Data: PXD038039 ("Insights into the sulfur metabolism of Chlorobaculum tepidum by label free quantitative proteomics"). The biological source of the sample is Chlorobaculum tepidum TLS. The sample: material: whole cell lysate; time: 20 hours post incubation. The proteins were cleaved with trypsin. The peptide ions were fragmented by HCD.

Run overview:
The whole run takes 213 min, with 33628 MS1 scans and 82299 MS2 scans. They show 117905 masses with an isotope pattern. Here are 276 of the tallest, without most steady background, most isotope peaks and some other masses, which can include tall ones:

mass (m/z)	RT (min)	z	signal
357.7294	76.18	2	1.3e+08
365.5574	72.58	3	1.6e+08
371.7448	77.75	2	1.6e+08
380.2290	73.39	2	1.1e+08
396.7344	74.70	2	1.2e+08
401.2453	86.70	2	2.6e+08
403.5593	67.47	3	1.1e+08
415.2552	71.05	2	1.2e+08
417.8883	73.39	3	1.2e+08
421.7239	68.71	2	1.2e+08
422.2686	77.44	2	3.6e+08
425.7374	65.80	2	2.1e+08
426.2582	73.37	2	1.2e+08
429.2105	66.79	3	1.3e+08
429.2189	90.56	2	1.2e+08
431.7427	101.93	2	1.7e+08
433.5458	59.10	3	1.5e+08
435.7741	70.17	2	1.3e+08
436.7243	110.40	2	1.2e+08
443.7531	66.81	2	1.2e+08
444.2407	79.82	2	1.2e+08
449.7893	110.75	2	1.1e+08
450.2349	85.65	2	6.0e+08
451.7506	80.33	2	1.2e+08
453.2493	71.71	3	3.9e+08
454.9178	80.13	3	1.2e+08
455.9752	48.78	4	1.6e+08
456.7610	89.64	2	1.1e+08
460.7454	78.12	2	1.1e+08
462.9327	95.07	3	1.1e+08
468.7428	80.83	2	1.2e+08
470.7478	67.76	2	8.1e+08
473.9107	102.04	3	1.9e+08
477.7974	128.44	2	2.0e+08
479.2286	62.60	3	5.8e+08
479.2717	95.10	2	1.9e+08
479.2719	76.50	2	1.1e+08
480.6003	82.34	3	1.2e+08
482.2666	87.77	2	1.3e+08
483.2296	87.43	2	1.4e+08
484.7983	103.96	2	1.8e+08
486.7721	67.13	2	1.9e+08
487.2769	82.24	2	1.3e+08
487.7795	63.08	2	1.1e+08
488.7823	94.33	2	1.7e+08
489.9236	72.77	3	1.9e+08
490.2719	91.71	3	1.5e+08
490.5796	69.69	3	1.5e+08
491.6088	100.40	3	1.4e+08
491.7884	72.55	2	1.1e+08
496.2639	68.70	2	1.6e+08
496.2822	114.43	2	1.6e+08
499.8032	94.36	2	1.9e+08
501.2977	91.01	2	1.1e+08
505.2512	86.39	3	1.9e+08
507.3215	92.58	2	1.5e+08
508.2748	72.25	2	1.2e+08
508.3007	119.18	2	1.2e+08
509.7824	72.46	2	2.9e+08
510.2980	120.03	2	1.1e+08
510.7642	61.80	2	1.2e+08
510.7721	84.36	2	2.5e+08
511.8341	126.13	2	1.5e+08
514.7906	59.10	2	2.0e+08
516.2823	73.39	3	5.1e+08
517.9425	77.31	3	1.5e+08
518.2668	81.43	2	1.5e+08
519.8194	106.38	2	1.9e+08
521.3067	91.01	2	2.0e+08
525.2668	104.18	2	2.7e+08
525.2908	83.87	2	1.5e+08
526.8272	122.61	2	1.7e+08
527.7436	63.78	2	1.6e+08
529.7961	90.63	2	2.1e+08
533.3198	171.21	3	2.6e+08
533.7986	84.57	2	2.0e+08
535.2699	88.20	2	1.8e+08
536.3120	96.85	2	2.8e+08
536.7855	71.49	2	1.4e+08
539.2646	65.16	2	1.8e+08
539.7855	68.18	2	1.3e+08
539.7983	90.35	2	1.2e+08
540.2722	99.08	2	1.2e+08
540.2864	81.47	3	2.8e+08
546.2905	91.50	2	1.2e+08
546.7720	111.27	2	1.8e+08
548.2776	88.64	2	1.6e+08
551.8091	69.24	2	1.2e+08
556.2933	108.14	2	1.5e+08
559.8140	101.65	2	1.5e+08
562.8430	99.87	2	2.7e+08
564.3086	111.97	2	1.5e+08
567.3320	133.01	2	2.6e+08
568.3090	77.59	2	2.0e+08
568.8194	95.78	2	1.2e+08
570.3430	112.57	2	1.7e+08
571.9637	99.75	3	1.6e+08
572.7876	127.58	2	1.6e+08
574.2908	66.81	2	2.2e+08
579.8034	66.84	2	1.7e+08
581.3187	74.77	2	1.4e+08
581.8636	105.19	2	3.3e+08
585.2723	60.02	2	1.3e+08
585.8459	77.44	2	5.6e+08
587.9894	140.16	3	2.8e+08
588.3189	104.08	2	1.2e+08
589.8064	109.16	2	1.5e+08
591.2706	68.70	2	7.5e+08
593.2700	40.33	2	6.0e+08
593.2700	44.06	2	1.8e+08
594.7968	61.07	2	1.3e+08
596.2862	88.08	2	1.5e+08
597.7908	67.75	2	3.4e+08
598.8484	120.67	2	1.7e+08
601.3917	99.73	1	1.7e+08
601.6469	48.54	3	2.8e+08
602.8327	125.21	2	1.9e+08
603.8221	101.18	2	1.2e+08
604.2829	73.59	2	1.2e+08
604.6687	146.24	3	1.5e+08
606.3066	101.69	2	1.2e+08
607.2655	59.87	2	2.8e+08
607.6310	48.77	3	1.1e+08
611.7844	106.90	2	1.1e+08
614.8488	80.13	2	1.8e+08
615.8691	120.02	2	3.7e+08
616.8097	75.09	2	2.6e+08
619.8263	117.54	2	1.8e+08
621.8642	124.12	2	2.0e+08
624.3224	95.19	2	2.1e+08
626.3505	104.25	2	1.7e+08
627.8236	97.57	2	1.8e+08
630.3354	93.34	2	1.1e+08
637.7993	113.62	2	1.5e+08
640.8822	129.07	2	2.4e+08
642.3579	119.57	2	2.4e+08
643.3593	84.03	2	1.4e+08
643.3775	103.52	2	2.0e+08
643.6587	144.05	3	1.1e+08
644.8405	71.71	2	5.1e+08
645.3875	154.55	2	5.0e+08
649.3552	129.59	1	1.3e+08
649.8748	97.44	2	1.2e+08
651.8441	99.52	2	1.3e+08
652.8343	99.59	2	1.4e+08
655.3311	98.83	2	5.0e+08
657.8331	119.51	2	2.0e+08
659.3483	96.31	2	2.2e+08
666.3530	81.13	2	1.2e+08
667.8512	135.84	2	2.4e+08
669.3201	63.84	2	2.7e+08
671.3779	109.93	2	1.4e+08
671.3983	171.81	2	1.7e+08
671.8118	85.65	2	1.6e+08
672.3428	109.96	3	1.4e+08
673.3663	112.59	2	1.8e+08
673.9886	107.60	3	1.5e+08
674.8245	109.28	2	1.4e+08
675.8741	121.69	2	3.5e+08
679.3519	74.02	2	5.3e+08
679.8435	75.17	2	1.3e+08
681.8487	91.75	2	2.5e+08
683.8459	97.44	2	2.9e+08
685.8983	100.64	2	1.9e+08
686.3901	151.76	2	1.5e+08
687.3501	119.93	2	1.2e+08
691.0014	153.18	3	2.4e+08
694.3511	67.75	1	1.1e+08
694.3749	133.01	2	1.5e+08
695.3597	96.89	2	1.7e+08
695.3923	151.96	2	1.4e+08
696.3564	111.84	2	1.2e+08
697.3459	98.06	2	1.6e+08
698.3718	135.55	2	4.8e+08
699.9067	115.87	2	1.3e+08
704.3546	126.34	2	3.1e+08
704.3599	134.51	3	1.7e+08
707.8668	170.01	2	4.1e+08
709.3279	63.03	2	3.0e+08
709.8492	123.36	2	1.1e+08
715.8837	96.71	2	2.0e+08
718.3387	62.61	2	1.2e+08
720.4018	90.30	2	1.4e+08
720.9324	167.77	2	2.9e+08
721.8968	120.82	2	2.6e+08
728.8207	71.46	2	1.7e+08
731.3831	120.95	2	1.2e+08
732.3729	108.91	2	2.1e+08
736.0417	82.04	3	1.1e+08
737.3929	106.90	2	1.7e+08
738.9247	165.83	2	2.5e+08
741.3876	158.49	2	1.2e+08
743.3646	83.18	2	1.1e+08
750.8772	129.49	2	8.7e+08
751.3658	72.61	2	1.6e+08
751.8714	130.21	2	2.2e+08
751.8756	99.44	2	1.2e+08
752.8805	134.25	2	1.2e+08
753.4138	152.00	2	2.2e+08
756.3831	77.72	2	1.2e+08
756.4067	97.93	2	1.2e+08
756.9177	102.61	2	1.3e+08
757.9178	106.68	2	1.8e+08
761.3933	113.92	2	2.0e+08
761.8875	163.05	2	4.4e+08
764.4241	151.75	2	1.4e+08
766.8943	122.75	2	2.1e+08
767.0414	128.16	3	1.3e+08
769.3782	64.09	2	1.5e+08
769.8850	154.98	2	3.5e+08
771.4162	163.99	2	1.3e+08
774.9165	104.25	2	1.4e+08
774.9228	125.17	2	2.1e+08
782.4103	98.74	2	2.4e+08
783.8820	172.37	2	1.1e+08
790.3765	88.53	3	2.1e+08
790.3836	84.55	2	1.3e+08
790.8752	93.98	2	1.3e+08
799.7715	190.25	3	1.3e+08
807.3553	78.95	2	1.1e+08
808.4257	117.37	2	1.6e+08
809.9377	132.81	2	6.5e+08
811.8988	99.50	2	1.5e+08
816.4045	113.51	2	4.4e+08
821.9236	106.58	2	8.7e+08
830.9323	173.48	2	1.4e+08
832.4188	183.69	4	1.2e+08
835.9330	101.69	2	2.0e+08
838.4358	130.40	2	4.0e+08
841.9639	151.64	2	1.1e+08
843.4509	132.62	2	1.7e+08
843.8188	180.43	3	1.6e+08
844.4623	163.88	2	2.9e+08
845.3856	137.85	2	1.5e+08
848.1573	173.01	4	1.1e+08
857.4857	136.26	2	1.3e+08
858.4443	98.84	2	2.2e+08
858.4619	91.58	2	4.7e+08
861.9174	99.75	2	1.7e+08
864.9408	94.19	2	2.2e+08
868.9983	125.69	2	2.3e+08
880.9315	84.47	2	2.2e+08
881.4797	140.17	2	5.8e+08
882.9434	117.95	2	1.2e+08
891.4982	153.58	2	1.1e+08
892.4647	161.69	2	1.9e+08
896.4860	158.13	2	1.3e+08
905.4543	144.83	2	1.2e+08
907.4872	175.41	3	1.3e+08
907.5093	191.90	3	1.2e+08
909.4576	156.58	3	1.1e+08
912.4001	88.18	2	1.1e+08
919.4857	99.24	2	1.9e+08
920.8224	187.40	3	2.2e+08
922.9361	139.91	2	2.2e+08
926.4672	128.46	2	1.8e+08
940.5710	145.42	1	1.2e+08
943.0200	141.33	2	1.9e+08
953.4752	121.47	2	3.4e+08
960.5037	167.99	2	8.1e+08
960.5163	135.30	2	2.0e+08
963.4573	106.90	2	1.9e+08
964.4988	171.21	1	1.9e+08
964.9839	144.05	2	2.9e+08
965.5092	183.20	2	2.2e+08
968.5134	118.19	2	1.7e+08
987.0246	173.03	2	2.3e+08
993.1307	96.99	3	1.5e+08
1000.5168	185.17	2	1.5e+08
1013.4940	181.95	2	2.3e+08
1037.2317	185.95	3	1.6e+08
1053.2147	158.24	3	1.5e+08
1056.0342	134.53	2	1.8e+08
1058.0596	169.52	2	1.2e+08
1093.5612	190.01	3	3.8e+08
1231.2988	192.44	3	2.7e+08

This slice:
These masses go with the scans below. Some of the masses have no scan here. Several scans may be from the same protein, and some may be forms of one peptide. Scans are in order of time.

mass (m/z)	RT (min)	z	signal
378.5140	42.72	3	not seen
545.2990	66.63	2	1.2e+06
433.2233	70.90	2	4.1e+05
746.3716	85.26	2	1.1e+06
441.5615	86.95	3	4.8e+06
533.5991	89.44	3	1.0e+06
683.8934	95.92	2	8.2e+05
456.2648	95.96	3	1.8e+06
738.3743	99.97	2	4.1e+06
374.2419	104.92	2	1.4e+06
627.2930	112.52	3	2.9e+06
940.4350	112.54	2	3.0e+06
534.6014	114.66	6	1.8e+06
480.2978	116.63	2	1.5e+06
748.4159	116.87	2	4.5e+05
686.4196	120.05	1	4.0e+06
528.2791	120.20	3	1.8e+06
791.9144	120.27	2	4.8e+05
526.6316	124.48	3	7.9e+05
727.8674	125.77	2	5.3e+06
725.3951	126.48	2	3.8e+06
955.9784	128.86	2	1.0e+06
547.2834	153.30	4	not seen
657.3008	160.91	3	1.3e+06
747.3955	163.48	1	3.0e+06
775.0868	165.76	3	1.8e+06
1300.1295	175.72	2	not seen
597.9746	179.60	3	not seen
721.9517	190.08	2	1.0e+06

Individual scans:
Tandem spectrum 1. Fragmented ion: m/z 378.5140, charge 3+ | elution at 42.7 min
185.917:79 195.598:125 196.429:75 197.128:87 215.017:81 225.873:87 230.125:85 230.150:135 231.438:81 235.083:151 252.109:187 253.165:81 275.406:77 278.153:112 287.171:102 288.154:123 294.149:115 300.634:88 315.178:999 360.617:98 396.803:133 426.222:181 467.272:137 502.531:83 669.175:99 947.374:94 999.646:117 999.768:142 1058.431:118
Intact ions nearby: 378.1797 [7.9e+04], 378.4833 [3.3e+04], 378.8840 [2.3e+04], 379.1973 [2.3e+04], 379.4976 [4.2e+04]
Peak assignments: -
Best hit: unassigned

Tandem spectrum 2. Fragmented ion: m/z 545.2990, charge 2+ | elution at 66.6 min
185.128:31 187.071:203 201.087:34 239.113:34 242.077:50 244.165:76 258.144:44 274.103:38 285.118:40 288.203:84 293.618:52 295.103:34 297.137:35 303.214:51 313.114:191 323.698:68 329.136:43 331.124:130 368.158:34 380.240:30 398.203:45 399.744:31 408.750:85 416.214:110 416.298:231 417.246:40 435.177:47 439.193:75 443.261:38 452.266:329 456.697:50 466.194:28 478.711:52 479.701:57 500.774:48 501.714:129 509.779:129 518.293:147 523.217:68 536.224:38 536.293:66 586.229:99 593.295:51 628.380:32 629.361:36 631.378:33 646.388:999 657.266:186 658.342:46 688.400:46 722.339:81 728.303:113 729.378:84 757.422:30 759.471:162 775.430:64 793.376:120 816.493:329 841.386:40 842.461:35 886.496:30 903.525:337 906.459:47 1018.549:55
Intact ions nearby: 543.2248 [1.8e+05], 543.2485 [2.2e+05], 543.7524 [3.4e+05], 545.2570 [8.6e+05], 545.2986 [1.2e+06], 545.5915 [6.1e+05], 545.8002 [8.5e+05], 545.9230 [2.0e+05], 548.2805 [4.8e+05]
Peak assignments:
187.071 → b2
258.144 → internal SGI
274.103 → b3
303.214 → y2
313.114 → b4-H2O
323.698 → y5(2+)
331.124 → b4
380.240 → y6(2+)
399.744 → y7-H2O(2+)
408.750 → y7(2+)
416.298 → y3
443.261 → y8-H2O(2+)
452.266 → y8(2+)
500.774 → y9-H2O(2+)
509.779 → y9(2+)
536.293 → parent-H2O(2+)
628.380 → y5-H2O
629.361 → y5-NH3
646.388 → y5
759.471 → y6
816.493 → y7
886.496 → y8-NH3
903.525 → y8
1018.549 → y9
Best hit: ADSGITELRK, firm, 99%
Protein: Cell division protein FtsZ (ftsZ, Q8KGD8)

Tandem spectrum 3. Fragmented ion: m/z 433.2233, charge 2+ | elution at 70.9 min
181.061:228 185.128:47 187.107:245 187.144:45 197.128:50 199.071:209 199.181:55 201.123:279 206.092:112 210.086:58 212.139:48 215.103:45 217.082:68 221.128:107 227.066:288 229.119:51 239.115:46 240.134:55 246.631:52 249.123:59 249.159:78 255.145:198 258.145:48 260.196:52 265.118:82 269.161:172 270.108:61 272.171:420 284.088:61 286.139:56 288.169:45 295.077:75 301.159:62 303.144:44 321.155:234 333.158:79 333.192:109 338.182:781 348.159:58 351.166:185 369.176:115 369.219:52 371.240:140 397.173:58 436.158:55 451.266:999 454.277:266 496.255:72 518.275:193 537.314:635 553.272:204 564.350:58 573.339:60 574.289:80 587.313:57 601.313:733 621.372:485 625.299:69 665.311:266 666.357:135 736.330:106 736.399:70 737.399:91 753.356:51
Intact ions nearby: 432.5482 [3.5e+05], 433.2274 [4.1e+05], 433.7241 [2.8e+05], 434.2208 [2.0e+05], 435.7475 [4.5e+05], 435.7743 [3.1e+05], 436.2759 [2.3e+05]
Peak assignments:
217.082 → a2
227.066 → b2-H2O
284.088 → b3-H2O
286.139 → internal DGL
321.155 → y2-NH3
338.182 → y2
397.173 → b4-H2O
451.266 → y3
564.350 → y4
621.372 → y5
736.399 → y6
Best hit: EDGLLYR, firm, 99%
Protein: DsrN protein (dsrN, Q8KAB5)
Likely co-fragmented peptide: SIM(ox)M(ox)VPR (2+), giving b2 201.123, y2 272.171, b3 348.159, y3 371.240, y4 518.275, y5 665.311

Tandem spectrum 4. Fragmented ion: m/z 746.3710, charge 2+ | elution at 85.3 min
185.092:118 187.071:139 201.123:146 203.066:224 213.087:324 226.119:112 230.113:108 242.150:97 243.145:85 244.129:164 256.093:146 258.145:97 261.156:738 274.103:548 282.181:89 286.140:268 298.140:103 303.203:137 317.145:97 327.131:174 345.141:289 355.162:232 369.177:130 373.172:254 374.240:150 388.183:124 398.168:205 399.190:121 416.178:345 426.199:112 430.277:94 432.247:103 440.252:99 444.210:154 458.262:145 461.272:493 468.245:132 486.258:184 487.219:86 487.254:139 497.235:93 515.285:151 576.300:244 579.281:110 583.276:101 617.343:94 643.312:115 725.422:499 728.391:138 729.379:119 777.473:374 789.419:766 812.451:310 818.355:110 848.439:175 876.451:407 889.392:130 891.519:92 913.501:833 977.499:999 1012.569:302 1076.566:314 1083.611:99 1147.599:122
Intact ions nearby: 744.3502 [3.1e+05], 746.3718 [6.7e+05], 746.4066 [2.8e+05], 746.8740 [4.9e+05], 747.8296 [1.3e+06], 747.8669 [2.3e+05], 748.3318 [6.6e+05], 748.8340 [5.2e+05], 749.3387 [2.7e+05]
Peak assignments:
230.113 → b3
256.093 → internal ASD-H2O
274.103 → internal ASD
286.140 → internal DAV
303.203 → y3
317.145 → a4
327.131 → b4-H2O
345.141 → b4
373.172 → internal SDAV
388.183 → a5
398.168 → b5-H2O
416.178 → b5
432.247 → y4
487.219 → internal PLM(ox)E
497.235 → b6-H2O
515.285 → y5-CH4SO
579.281 → y5
643.312 → internal PLM(ox)EGV
725.422 → y7-CH4SO
789.419 → y7
812.451 → y8-CH4SO
876.451 → y8
913.501 → y9-CH4SO
977.499 → y9
1012.569 → y10-CH4SO
1076.566 → y10
1083.611 → y11-CH4SO
1147.599 → y11
Best hit: AASDAVTSPLM(ox)EGVK, firm, 99%
Protein: Cell division protein FtsZ (ftsZ, Q8KGD8)

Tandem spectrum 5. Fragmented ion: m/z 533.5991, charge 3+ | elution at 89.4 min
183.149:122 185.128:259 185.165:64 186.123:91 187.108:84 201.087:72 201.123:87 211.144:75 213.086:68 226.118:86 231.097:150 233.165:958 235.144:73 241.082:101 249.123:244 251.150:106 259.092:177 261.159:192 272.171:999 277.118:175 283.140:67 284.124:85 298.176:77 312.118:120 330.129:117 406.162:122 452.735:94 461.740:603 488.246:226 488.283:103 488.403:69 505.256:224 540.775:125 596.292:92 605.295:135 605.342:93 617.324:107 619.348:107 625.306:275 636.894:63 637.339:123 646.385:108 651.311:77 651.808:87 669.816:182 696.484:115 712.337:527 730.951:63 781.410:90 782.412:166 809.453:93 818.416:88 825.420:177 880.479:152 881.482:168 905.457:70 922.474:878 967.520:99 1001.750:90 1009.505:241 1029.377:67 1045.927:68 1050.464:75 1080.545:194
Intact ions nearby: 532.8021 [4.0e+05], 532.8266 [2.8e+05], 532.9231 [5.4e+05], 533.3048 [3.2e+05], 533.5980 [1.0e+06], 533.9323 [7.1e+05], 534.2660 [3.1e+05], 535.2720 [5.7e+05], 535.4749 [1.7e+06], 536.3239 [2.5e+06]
Peak assignments:
183.149 → internal PL-CO
201.087 → internal EA
201.123 → internal LS
211.144 → internal PL
231.097 → internal EE-CO
233.165 → a2
241.082 → internal EE-H2O
249.123 → internal FE-CO
259.092 → internal EE
261.159 → b2
272.171 → y2
277.118 → internal FE
298.176 → internal SPL
312.118 → internal EEA-H2O
330.129 → internal EEA
406.162 → internal FEE
452.735 → y8-H2O(2+)
461.740 → y8(2+)
488.246 → y4
505.256 → y9(2+)
540.775 → y10(2+)
596.292 → y11-H2O(2+)
605.295 → y11(2+)
625.306 → y5
651.311 → internal PLSHSE
669.816 → y12(2+)
712.337 → y6
825.420 → y7
922.474 → y8
1009.505 → y9
1080.545 → y10
Best hit: LFEEASPLSHSEPR, firm, 99%
Protein: DsrN protein (dsrN, Q8KAB5)

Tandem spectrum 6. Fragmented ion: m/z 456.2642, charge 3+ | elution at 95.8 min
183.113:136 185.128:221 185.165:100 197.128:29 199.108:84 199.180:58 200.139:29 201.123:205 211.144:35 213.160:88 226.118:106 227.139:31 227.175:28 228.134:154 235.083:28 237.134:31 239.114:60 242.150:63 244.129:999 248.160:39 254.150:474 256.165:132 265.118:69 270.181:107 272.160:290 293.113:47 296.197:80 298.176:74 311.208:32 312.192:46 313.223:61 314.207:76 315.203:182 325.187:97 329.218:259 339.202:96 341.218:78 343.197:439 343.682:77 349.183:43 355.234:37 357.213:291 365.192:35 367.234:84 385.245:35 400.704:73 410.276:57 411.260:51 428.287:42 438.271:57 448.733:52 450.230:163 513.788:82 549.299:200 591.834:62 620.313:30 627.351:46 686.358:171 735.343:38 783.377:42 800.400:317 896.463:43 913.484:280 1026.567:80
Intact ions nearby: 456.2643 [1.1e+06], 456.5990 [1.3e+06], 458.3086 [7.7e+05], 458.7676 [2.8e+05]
Peak assignments:
185.128 → b2
228.134 → internal AGV
242.150 → b3
270.181 → internal GVI
313.223 → a4
341.218 → b4
343.682 → y6(2+)
349.183 → y3
365.192 → internal LNH
400.704 → y7(2+)
448.733 → y8-NH3(2+)
450.230 → y4
513.788 → y9(2+)
549.299 → y5
591.834 → y11(2+)
627.351 → y12(2+)
686.358 → y6
783.377 → y7-NH3
800.400 → y7
896.463 → y8-NH3
913.484 → y8
1026.567 → y9
Best hit: IAGVILNHVTSSR, firm, 99%
Protein: DsrN protein (dsrN, Q8KAB5)

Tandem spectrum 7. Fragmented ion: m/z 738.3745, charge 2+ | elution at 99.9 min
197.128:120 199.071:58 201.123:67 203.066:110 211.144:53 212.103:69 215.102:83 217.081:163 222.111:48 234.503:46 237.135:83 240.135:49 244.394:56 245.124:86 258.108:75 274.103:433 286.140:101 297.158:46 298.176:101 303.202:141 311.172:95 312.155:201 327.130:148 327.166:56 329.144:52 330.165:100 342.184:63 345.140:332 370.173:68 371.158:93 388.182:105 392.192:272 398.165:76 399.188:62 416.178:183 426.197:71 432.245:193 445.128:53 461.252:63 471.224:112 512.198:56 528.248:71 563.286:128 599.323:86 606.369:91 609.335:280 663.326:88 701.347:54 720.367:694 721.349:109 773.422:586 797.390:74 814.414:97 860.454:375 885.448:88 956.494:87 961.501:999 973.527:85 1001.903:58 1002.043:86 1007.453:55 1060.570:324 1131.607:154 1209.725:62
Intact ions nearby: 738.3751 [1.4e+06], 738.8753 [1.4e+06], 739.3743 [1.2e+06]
Compared with scan 4, the neutral mass is about 15.99 Da lighter. Recurring here: scan 4's b4, b5, y3 and y4. Shifted by that mass: that scan's y5 to 563.286, y7 to 773.422, y8 to 860.454, y9 to 961.501, y10 to 1060.570.
Peak assignments:
201.123 → internal VT
203.066 → internal SD
211.144 → internal PL
212.103 → b3-H2O
274.103 → internal ASD
286.140 → internal DAV
298.176 → internal SPL
303.202 → y3
327.130 → b4-H2O
342.184 → internal PLM
345.140 → b4
388.182 → a5
398.165 → b5-H2O
416.178 → b5
432.245 → y4
471.224 → internal PLME
528.248 → internal PLMEG
563.286 → y5
773.422 → y7
860.454 → y8
961.501 → y9
1060.570 → y10
1131.607 → y11
Best hit: AASDAVTSPLMEGVK, firm, 99%
Protein: Cell division protein FtsZ (ftsZ, Q8KGD8)

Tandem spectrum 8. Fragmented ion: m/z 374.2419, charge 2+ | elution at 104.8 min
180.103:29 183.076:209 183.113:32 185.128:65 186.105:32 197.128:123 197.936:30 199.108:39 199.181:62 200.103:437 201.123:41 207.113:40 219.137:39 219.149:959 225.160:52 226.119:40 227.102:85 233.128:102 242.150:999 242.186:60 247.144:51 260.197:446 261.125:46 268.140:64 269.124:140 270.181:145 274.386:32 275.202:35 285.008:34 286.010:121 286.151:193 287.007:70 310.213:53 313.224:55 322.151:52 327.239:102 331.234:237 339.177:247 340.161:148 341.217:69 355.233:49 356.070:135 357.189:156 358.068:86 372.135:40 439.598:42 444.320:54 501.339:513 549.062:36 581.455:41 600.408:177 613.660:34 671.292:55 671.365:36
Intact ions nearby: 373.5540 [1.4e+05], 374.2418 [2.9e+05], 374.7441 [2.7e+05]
Peak assignments:
219.149 → a2
242.150 → internal GLA
242.186 → y2-H2O
247.144 → b2
260.197 → y2
270.181 → internal VGL
313.224 → y3-H2O
331.234 → y3
341.217 → internal VGLA
355.233 → internal GLAL
444.320 → y4
501.339 → y5
600.408 → y6
Best hit: FVGLALK, firm, 99%
Protein: DsrN protein (dsrN, Q8KAB5)

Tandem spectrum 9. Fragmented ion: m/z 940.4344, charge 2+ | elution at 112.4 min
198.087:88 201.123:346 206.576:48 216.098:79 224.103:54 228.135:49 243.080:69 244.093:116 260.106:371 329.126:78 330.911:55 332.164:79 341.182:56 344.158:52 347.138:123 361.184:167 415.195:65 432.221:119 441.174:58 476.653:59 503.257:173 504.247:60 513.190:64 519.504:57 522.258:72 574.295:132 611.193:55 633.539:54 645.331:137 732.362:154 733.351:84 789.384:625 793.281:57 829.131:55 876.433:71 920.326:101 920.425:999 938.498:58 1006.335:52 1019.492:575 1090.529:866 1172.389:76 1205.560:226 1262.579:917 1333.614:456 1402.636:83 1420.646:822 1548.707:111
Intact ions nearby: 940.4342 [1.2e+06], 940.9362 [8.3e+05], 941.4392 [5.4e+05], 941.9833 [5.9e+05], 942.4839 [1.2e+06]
Peak assignments:
198.087 → internal QS-H2O
201.123 → b2
216.098 → internal QS
244.093 → internal AGD
260.106 → internal MQ
329.126 → internal MQS-H2O
332.164 → b3
344.158 → y3-NH3
347.138 → internal MQS
361.184 → y3
415.195 → y4-NH3
432.221 → y4
503.257 → y5
574.295 → y6
645.331 → y7
732.362 → y8
789.384 → y9
920.425 → y10
1019.492 → y11
1090.529 → y12
1205.560 → y13
1262.579 → y14
1333.614 → y15
1402.636 → y16-H2O
1420.646 → y16
1548.707 → y17
Best hit: SIMQSAGDAVMGSAAAAGER, firm, 99%
Protein: Cell division protein FtsZ (ftsZ, Q8KGD8)

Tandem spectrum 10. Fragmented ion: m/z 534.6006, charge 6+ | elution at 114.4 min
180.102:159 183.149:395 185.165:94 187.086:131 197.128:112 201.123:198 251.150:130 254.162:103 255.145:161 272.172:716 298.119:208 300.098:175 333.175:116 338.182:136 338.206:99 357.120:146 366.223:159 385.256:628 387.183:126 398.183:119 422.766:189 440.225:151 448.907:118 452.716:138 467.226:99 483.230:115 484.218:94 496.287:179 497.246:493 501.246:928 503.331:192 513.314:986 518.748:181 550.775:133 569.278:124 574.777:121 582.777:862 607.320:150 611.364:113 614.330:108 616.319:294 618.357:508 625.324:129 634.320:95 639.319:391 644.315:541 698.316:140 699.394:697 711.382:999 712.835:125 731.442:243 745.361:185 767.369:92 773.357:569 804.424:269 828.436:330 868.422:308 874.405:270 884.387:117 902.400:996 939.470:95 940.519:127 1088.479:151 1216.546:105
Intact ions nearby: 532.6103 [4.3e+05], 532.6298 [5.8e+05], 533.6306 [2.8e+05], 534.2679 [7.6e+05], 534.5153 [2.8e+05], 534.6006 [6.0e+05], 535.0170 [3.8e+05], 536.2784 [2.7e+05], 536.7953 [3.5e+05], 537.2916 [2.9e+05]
Peak assignments: -
Best hit: no confident match
Part of the spectrum fits: RPGEGFEEWQIPR (3+), giving b2 254.162, y2 272.172, y3 385.256, b4 440.225, b5 497.246, y4 513.314, b6 644.315, y5 699.394, b7 773.357, y6 828.436, b8 902.400, b9 1088.479, b10 1216.546

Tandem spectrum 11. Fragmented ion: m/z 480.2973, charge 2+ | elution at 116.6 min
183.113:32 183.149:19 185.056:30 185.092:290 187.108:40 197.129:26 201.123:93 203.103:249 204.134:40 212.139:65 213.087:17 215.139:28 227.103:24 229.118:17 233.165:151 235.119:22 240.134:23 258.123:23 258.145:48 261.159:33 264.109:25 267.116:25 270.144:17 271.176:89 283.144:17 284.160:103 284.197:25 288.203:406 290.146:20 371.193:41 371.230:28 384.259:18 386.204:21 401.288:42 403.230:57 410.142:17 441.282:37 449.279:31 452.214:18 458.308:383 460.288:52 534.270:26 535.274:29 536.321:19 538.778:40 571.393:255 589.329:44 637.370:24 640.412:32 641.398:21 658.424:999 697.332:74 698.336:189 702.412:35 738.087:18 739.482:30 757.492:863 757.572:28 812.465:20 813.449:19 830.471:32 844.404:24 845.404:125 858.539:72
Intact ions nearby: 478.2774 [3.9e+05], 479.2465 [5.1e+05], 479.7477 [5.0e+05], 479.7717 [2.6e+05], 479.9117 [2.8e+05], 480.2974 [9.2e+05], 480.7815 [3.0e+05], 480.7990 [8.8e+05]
Peak assignments:
183.113 → internal TV-H2O
185.092 → b2-H2O
187.108 → internal VS
201.123 → internal TV
203.103 → b2
240.134 → internal SLG-H2O
258.145 → internal SLG
271.176 → y2-NH3
284.160 → b3-H2O
284.197 → internal LGL
288.203 → y2
371.193 → b4-H2O
371.230 → internal SLGL
384.259 → y3-NH3
401.288 → y3
441.282 → y4-NH3
458.308 → y4
571.393 → y5
640.412 → y6-H2O
641.398 → y6-NH3
658.424 → y6
739.482 → y7-H2O
757.492 → y7
858.539 → y8
Best hit: TTVSLGLLR, firm, 99%
Protein: DsrN protein (dsrN, Q8KAB5)
Likely co-fragmented peptide: IFYMDIR (2+), giving b2 261.159, y3 403.230, y4 534.270, y5 697.332, y6 844.404

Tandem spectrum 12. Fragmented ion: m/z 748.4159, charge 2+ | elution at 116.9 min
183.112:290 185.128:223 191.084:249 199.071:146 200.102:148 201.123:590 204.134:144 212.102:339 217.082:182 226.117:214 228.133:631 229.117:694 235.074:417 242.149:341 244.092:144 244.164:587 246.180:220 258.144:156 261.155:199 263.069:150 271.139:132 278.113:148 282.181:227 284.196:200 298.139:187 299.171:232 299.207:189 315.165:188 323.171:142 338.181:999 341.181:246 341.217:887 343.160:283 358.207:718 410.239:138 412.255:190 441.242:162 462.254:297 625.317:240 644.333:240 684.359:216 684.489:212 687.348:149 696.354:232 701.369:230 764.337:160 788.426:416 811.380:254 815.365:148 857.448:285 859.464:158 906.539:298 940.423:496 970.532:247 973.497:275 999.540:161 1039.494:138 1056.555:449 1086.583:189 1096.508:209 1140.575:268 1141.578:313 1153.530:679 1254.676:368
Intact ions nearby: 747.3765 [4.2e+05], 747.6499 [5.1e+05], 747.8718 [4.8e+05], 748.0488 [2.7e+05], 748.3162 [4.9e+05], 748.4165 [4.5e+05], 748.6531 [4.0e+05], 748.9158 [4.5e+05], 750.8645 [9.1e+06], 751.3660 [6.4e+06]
Peak assignments:
228.133 → b3
244.164 → y2
299.171 → b4
341.217 → y3
687.348 → y6
857.448 → y8
906.539 → y9-CH4SO
970.532 → y9
Best hit: GVAAQVLGLQAM(ox)PPK, firm, 98%
Protein: DsrN protein (dsrN, Q8KAB5)
Likely co-fragmented peptide: LDLGGVEDAYSEVK (2+), giving b2 229.117, y2 246.180, y4 462.254, y5 625.317, y6 696.354, y7 811.380, y8 940.423, y9 1039.494, y10 1096.508, y11 1153.530

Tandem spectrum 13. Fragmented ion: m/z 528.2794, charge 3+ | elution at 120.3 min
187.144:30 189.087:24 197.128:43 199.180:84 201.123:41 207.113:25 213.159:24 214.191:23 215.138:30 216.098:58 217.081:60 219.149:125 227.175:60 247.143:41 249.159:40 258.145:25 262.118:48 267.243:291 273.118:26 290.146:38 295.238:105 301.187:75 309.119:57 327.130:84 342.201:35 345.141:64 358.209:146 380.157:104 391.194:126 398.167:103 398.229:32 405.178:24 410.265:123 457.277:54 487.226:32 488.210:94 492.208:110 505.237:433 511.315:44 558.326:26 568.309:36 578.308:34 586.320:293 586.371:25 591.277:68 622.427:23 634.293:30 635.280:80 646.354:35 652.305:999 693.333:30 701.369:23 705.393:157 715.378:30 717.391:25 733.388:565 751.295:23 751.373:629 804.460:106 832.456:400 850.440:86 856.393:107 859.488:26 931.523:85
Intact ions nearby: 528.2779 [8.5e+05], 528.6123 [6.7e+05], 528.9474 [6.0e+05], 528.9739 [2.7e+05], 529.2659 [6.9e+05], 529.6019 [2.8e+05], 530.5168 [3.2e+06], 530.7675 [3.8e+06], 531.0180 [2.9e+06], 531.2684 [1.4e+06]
Peak assignments:
189.087 → internal TD-CO
201.123 → internal IS
214.191 → a2
216.098 → internal NT
217.081 → internal TD
219.149 → internal FV-CO
247.143 → internal FV
258.145 → internal ISG
262.118 → internal FN
273.118 → y2-NH3
290.146 → y2
345.141 → internal SGAE
391.194 → y3
405.178 → internal GAEF
457.277 → b5
487.226 → y4-H2O
488.210 → y4-NH3
505.237 → y4
558.326 → a6
568.309 → b6-H2O
586.320 → b6
634.293 → y5-H2O
635.280 → y5-NH3
652.305 → y5
705.393 → a7
715.378 → b7-H2O
733.388 → b7
751.373 → y6
804.460 → a8
832.456 → b8
850.440 → y7
931.523 → b9
Best hit: KISGAEFVVFNTDR, firm, 99%
Protein: Cell division protein FtsZ (ftsZ, Q8KGD8)

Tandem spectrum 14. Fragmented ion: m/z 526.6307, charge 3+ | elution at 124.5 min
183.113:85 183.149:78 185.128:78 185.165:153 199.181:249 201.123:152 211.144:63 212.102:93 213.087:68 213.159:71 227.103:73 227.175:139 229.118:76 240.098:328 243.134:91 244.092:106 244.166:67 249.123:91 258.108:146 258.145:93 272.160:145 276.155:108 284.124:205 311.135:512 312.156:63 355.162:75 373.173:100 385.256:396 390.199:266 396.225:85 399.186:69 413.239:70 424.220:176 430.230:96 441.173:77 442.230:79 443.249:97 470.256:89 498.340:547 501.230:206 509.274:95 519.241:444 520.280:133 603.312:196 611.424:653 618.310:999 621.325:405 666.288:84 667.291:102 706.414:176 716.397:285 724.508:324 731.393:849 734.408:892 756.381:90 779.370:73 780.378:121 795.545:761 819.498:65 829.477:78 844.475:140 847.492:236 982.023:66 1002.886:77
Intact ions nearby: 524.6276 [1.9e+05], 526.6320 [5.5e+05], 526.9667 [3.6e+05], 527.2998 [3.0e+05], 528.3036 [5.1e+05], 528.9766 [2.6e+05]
Peak assignments:
185.165 → internal IV-CO
199.181 → internal LI-CO
201.123 → internal ID-CO
213.159 → internal IV
227.175 → internal LI
229.118 → internal ID
244.092 → internal EN
258.145 → y2-H2O
276.155 → y2
373.173 → y3-NH3
390.199 → y3
443.249 → internal IDTL
501.230 → y4-H2O
519.241 → y4
520.280 → b4
603.312 → b5-H2O
618.310 → y5
621.325 → b5
706.414 → a6
716.397 → b12(2+)
731.393 → y6
734.408 → b6
819.498 → a7
829.477 → b7-H2O
844.475 → y7
847.492 → b7
Best hit: KYIDTLIIVENEK, firm, 99%
Protein: Cell division protein FtsZ (ftsZ, Q8KGD8)

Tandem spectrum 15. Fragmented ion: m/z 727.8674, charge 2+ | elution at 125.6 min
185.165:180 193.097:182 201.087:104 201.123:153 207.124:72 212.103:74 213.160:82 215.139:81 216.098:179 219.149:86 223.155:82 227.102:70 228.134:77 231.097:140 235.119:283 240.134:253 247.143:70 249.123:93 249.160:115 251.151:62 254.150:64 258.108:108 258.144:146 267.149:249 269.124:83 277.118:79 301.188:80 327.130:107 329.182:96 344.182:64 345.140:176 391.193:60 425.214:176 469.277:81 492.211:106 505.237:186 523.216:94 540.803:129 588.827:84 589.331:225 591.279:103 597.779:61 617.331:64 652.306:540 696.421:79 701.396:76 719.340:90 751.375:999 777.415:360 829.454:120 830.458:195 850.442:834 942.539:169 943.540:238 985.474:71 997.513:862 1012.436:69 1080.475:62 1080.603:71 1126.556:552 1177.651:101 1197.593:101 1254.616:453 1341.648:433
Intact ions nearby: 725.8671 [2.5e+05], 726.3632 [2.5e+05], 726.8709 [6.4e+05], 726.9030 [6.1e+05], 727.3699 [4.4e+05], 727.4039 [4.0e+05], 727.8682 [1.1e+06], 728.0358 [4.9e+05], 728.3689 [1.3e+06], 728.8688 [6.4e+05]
Relative to scan 13, the neutral mass is about 128.10 Da lighter. Recurring here: scan 13's y3, y4, y5, y6 and y7. Shifted by that mass: scan 13's b5 to 329.182 (b4 here).
Peak assignments:
201.087 → internal AE
201.123 → b2
216.098 → internal NT
219.149 → internal FV-CO
240.134 → b3-H2O
247.143 → internal FV
249.123 → internal EF-CO
258.108 → internal GAE
258.144 → b3
277.118 → internal EF
301.188 → a4
329.182 → b4
345.140 → internal SGAE
391.193 → y3
505.237 → y4
652.306 → y5
751.375 → y6
850.442 → y7
997.513 → y8
1126.556 → y9
1197.593 → y10
1254.616 → y11
1341.648 → y12
Best hit: ISGAEFVVFNTDR, firm, 99%
Protein: Cell division protein FtsZ (ftsZ, Q8KGD8)

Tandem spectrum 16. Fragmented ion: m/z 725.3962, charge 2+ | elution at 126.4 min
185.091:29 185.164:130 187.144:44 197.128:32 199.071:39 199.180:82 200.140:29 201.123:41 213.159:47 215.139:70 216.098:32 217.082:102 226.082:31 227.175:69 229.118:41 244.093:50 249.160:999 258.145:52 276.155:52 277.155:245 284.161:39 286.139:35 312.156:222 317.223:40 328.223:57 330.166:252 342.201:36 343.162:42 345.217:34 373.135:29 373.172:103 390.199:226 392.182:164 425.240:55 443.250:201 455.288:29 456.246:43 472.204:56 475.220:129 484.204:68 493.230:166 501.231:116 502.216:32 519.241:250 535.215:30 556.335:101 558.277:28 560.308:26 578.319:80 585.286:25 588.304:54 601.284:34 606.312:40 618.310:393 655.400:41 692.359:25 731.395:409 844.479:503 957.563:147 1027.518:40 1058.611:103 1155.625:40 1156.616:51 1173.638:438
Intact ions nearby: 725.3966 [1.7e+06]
Relative to scan 14, the neutral mass is about 128.09 Da lighter. Recurring here: scan 14's y2, y3, y4, y5, y6 and y7. Moved by the same mass: that scan's b4 to 392.182 (b3 here), b5 to 493.230 (b4 here), b6 to 606.312 (b5 here).
Peak assignments:
185.164 → internal IV-CO
187.144 → internal TL-CO
197.128 → internal TL-H2O
199.071 → internal DT-H2O
199.180 → internal LI-CO
201.123 → internal ID-CO
213.159 → internal IV
215.139 → internal TL
216.098 → internal EN-CO
217.082 → internal DT
226.082 → internal EN-H2O
227.175 → internal LI
229.118 → internal ID
244.093 → internal EN
249.160 → a2
258.145 → y2-H2O
276.155 → y2
277.155 → b2
312.156 → internal IDT-H2O
328.223 → internal TLI
330.166 → internal IDT
342.201 → internal IVE
343.162 → internal VEN
373.135 → internal ENE
373.172 → y3-NH3
390.199 → y3
392.182 → b3
443.250 → internal IDTL
455.288 → internal IIVE
456.246 → internal IVEN
472.204 → internal VENE
475.220 → b4-H2O
493.230 → b4
501.231 → y4-H2O
502.216 → y4-NH3
519.241 → y4
578.319 → y10-H2O(2+)
588.304 → b5-H2O
601.284 → y5-NH3
606.312 → b5
618.310 → y5
731.395 → y6
844.479 → y7
957.563 → y8
1058.611 → y9
1155.625 → y10-H2O
1156.616 → b10-H2O
1173.638 → y10
Best hit: YIDTLIIVENEK, firm, 99%
Protein: Cell division protein FtsZ (ftsZ, Q8KGD8)

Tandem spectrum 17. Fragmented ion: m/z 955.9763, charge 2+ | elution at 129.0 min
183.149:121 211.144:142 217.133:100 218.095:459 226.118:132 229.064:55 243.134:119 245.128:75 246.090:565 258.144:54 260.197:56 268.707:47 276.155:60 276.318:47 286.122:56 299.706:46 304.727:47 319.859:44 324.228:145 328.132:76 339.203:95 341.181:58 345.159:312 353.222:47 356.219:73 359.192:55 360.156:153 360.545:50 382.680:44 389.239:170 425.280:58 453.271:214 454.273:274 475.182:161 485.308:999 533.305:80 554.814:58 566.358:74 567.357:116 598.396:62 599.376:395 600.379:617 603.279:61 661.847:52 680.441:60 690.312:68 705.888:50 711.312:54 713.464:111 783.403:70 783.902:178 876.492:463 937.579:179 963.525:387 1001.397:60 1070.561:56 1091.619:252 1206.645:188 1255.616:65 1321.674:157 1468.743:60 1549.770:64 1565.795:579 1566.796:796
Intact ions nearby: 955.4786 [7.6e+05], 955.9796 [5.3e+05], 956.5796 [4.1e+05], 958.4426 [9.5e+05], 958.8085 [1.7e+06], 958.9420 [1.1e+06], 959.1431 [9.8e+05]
Peak assignments: -
Best hit: no reliable match

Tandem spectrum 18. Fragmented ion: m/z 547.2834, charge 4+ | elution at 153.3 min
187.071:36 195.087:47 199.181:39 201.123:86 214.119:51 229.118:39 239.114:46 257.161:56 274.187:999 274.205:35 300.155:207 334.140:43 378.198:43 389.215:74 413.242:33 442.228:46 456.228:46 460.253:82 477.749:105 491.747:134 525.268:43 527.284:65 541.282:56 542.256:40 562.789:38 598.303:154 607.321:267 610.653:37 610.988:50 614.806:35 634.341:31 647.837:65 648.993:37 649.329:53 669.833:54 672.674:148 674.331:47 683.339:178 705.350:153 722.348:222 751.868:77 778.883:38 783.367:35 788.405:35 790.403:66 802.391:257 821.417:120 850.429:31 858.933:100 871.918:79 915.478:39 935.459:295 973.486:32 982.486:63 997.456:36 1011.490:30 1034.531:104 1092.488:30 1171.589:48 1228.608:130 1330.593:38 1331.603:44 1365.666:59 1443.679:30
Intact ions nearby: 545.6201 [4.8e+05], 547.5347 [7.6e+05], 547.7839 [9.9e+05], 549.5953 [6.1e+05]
Peak assignments:
187.071 → internal AD
195.087 → internal HG
201.123 → internal DI-CO
214.119 → internal VN
229.118 → internal DI
239.114 → internal TH
257.161 → y2-NH3
274.187 → y2
300.155 → internal IAD
334.140 → internal DFA
389.215 → y3
413.242 → internal IADI
460.253 → y4
607.321 → y5
610.653 → y16(3+)
610.988 → y16(3+) M+1
614.806 → y11(2+)
648.993 → y17(3+)
649.329 → y17(3+) M+1
672.674 → y18(3+)
674.331 → y12-H2O(2+)
683.339 → y12(2+)
722.348 → y6
751.868 → y13(2+)
790.403 → b15(2+)
802.391 → y14(2+)
821.417 → y7
858.933 → y15(2+)
915.478 → y16(2+)
935.459 → y8
1034.531 → y9
1171.589 → y10
1228.608 → y11
1365.666 → y12
Best hit: GIADIITHHGHVNVDFADVR, firm, 99%
Protein: Cell division protein FtsZ (ftsZ, Q8KGD8)

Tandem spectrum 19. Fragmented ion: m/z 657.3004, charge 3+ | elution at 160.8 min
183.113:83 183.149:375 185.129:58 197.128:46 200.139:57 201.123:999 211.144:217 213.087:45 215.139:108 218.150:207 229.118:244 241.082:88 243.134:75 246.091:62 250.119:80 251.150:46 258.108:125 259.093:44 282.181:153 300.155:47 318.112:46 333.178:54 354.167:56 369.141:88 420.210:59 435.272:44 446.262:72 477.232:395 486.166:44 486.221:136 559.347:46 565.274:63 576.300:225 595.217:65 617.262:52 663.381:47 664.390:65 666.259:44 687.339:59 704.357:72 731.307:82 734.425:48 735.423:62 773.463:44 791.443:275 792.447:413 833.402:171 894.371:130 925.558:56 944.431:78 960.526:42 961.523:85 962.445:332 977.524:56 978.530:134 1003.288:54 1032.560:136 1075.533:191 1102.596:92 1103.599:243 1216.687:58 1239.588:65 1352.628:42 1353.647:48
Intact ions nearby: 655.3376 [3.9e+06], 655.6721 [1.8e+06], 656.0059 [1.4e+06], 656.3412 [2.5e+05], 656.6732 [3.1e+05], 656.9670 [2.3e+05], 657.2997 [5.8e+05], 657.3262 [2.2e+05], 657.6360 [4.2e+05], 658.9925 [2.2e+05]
Peak assignments:
185.129 → internal IA
200.139 → y2-H2O
201.123 → a2
215.139 → internal IE-CO
218.150 → y2
229.118 → b2
241.082 → internal EE-H2O
243.134 → internal IE
246.091 → internal MN
258.108 → internal EQ
259.093 → internal EE
300.155 → b3
318.112 → internal DAM
333.178 → y3
420.210 → y4
477.232 → y5
486.221 → b5
576.300 → y6
617.262 → b6
687.339 → y7-NH3
704.357 → y7
731.307 → b7
833.402 → y8
894.371 → b8
944.431 → y9-H2O
962.445 → y9
1075.533 → y10
1352.628 → y12
Best hit: DIADAMNYIEEQVGSDAK via the M+1 peak, firm, 99%
Protein: Cell division protein FtsZ (ftsZ, Q8KGD8)

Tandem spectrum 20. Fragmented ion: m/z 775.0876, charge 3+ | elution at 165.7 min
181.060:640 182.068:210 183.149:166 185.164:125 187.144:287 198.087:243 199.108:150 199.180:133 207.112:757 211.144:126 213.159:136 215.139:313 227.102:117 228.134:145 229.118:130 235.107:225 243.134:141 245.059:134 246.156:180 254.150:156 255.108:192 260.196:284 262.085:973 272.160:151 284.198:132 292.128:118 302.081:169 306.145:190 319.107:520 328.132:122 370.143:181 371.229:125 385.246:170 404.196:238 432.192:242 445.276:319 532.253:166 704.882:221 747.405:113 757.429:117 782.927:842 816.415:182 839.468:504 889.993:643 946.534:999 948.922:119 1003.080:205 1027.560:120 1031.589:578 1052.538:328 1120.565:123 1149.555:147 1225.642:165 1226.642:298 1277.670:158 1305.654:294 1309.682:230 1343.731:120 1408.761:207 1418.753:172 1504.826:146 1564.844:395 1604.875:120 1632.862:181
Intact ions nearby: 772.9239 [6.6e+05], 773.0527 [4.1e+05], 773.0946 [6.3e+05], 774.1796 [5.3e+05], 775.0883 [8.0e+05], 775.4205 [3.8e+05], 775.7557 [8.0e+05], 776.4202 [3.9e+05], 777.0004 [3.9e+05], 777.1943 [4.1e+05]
Peak assignments:
187.144 → internal LT-CO
198.087 → b2-CH4SO
207.112 → internal FS-CO
215.139 → internal LT
235.107 → internal FS
245.059 → b2-NH3
254.150 → internal TIG-H2O
255.108 → b3-CH4SO
260.196 → y2
262.085 → b2
272.160 → internal TIG
284.198 → internal GIL
302.081 → b3-NH3
319.107 → b3
371.229 → y3-NH3
385.246 → internal GILT
404.196 → a4
432.192 → b4
445.276 → y4
704.882 → y12(2+)
782.927 → y14(2+)
839.468 → y15(2+)
889.993 → y16(2+)
946.534 → y17(2+)
1003.080 → y18(2+)
1031.589 → y19(2+)
1052.538 → y9
1309.682 → y11
1408.761 → y12
1564.844 → y14
Best hit: NM(ox)GILTIGVVTRPFSFEGQIK, firm, 99%
Protein: Cell division protein FtsZ (ftsZ, Q8KGD8)

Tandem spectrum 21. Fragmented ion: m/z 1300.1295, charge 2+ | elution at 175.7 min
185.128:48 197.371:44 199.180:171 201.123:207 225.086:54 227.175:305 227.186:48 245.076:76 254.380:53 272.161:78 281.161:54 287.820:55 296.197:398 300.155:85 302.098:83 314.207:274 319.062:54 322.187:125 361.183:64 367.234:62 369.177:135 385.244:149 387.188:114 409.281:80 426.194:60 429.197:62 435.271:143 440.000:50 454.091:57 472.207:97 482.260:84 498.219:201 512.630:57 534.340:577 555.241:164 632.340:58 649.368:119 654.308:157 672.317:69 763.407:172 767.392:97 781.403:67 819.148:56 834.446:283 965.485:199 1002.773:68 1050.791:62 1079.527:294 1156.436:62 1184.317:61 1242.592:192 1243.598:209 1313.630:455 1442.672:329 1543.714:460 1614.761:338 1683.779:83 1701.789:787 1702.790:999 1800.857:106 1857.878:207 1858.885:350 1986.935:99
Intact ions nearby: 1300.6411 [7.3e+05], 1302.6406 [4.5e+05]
Peak assignments:
185.128 → internal IA
199.180 → a2
201.123 → internal LS
227.175 → b2
245.076 → internal DE
272.161 → internal SIA
296.197 → b3-H2O
300.155 → internal IAD
302.098 → internal DEG
314.207 → b3
322.187 → y2
385.244 → internal LSIA
387.188 → internal SIAD
409.281 → b4-H2O
429.197 → internal IADE
435.271 → y3
534.340 → y4
632.340 → y5-NH3
649.368 → y5
763.407 → y6
781.403 → b8-H2O
834.446 → y7
965.485 → y8
1079.527 → y9
1242.592 → y10
1243.598 → y23(2+)
1313.630 → y11
1442.672 → y12
1543.714 → y13
1614.761 → y14
1683.779 → y15-H2O
1701.789 → y15
1702.790 → y15 M+1
1800.857 → y16
1857.878 → y17
1858.885 → y17 M+1
1986.935 → y18
Best hit: ILSIADEGVSATEAYNMANDVLFR, good, 90%
Protein: Cell division protein FtsZ (ftsZ, Q8KGD8)

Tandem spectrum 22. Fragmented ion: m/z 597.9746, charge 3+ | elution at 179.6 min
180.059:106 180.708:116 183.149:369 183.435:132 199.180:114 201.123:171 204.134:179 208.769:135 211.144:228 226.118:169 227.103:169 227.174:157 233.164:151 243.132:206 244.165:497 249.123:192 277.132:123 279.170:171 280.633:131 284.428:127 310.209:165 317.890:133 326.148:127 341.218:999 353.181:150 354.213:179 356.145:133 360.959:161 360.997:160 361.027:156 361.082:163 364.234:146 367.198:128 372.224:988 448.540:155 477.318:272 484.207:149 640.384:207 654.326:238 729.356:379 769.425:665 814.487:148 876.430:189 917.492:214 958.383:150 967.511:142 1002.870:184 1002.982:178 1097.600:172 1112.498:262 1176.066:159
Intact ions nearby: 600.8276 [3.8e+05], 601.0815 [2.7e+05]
Peak assignments: -
Best hit: no peptide assigned

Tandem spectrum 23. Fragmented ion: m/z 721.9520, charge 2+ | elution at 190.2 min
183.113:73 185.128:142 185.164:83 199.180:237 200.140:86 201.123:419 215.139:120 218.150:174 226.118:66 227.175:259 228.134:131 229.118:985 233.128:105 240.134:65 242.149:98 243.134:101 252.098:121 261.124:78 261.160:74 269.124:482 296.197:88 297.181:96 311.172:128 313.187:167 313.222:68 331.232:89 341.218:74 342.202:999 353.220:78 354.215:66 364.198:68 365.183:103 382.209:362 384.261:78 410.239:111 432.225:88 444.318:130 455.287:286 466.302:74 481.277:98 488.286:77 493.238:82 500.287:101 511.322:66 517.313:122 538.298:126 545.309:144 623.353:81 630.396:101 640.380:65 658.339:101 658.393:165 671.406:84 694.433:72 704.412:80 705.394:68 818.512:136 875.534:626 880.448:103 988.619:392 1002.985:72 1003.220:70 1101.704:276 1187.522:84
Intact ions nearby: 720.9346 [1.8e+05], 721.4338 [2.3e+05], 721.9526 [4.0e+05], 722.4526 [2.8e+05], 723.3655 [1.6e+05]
Peak assignments:
185.128 → internal LA
199.180 → internal LI-CO
200.140 → y2-H2O
201.123 → a2
218.150 → y2
227.175 → internal LI
228.134 → internal LGG
229.118 → b2
261.160 → internal LF
313.222 → y3-H2O
331.232 → y3
341.218 → internal LLGG
342.202 → b3
444.318 → y4
455.287 → b4
818.512 → y8
875.534 → y9
988.619 → y10
1101.704 → y11
Best hit: DLILLGGGLFLLAK, firm, 99%
Protein: Membrane protein, putative (CT1887, Q8KBA2)

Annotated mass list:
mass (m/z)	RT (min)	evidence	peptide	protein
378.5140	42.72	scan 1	unknown	-
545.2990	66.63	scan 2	ADSGITELRK	ftsZ
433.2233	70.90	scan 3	EDGLLYR	dsrN
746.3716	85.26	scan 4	AASDAVTSPLM(ox)EGVK	ftsZ
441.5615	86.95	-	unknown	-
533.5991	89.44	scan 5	LFEEASPLSHSEPR	dsrN
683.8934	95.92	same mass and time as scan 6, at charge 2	IAGVILNHVTSSR	dsrN
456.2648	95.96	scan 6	IAGVILNHVTSSR	dsrN
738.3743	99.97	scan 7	AASDAVTSPLMEGVK	ftsZ
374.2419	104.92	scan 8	FVGLALK	dsrN
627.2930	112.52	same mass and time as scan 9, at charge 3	SIMQSAGDAVMGSAAAAGER	ftsZ
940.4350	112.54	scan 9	SIMQSAGDAVMGSAAAAGER	ftsZ
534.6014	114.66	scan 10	unknown	-
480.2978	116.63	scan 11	TTVSLGLLR	dsrN
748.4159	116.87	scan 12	GVAAQVLGLQAM(ox)PPK	dsrN
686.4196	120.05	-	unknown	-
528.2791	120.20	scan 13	KISGAEFVVFNTDR	ftsZ
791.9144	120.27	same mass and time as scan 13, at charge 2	KISGAEFVVFNTDR	ftsZ
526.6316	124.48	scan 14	KYIDTLIIVENEK	ftsZ
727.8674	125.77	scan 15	ISGAEFVVFNTDR	ftsZ
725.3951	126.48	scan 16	YIDTLIIVENEK	ftsZ
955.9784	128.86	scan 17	unknown	-
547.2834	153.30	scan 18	GIADIITHHGHVNVDFADVR	ftsZ
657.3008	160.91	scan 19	DIADAMNYIEEQVGSDAK via the M+1 peak	ftsZ
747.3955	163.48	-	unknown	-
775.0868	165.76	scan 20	NM(ox)GILTIGVVTRPFSFEGQIK	ftsZ
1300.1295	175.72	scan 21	ILSIADEGVSATEAYNMANDVLFR	ftsZ
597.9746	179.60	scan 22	unknown	-
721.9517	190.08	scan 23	DLILLGGGLFLLAK	Membrane protein, putative (Q8KBA2)

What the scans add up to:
- Scans 2, 4, 7, 9, 13, 14, 15, 16, 18, 19, 20 and 21: 11 peptides of Cell division protein FtsZ (ftsZ, Q8KGD8). These scans cover residues 40-53, 129-149, 153-198, 202-241, 246-260 and 279-296 of its 434 residues.
- Scans 3, 5, 6, 8, 11 and 12: 6 peptides of DsrN protein (dsrN, Q8KAB5). These scans cover residues 12-20, 124-138, 141-153, 221-234, 417-423 and 444-450 of its 460 residues.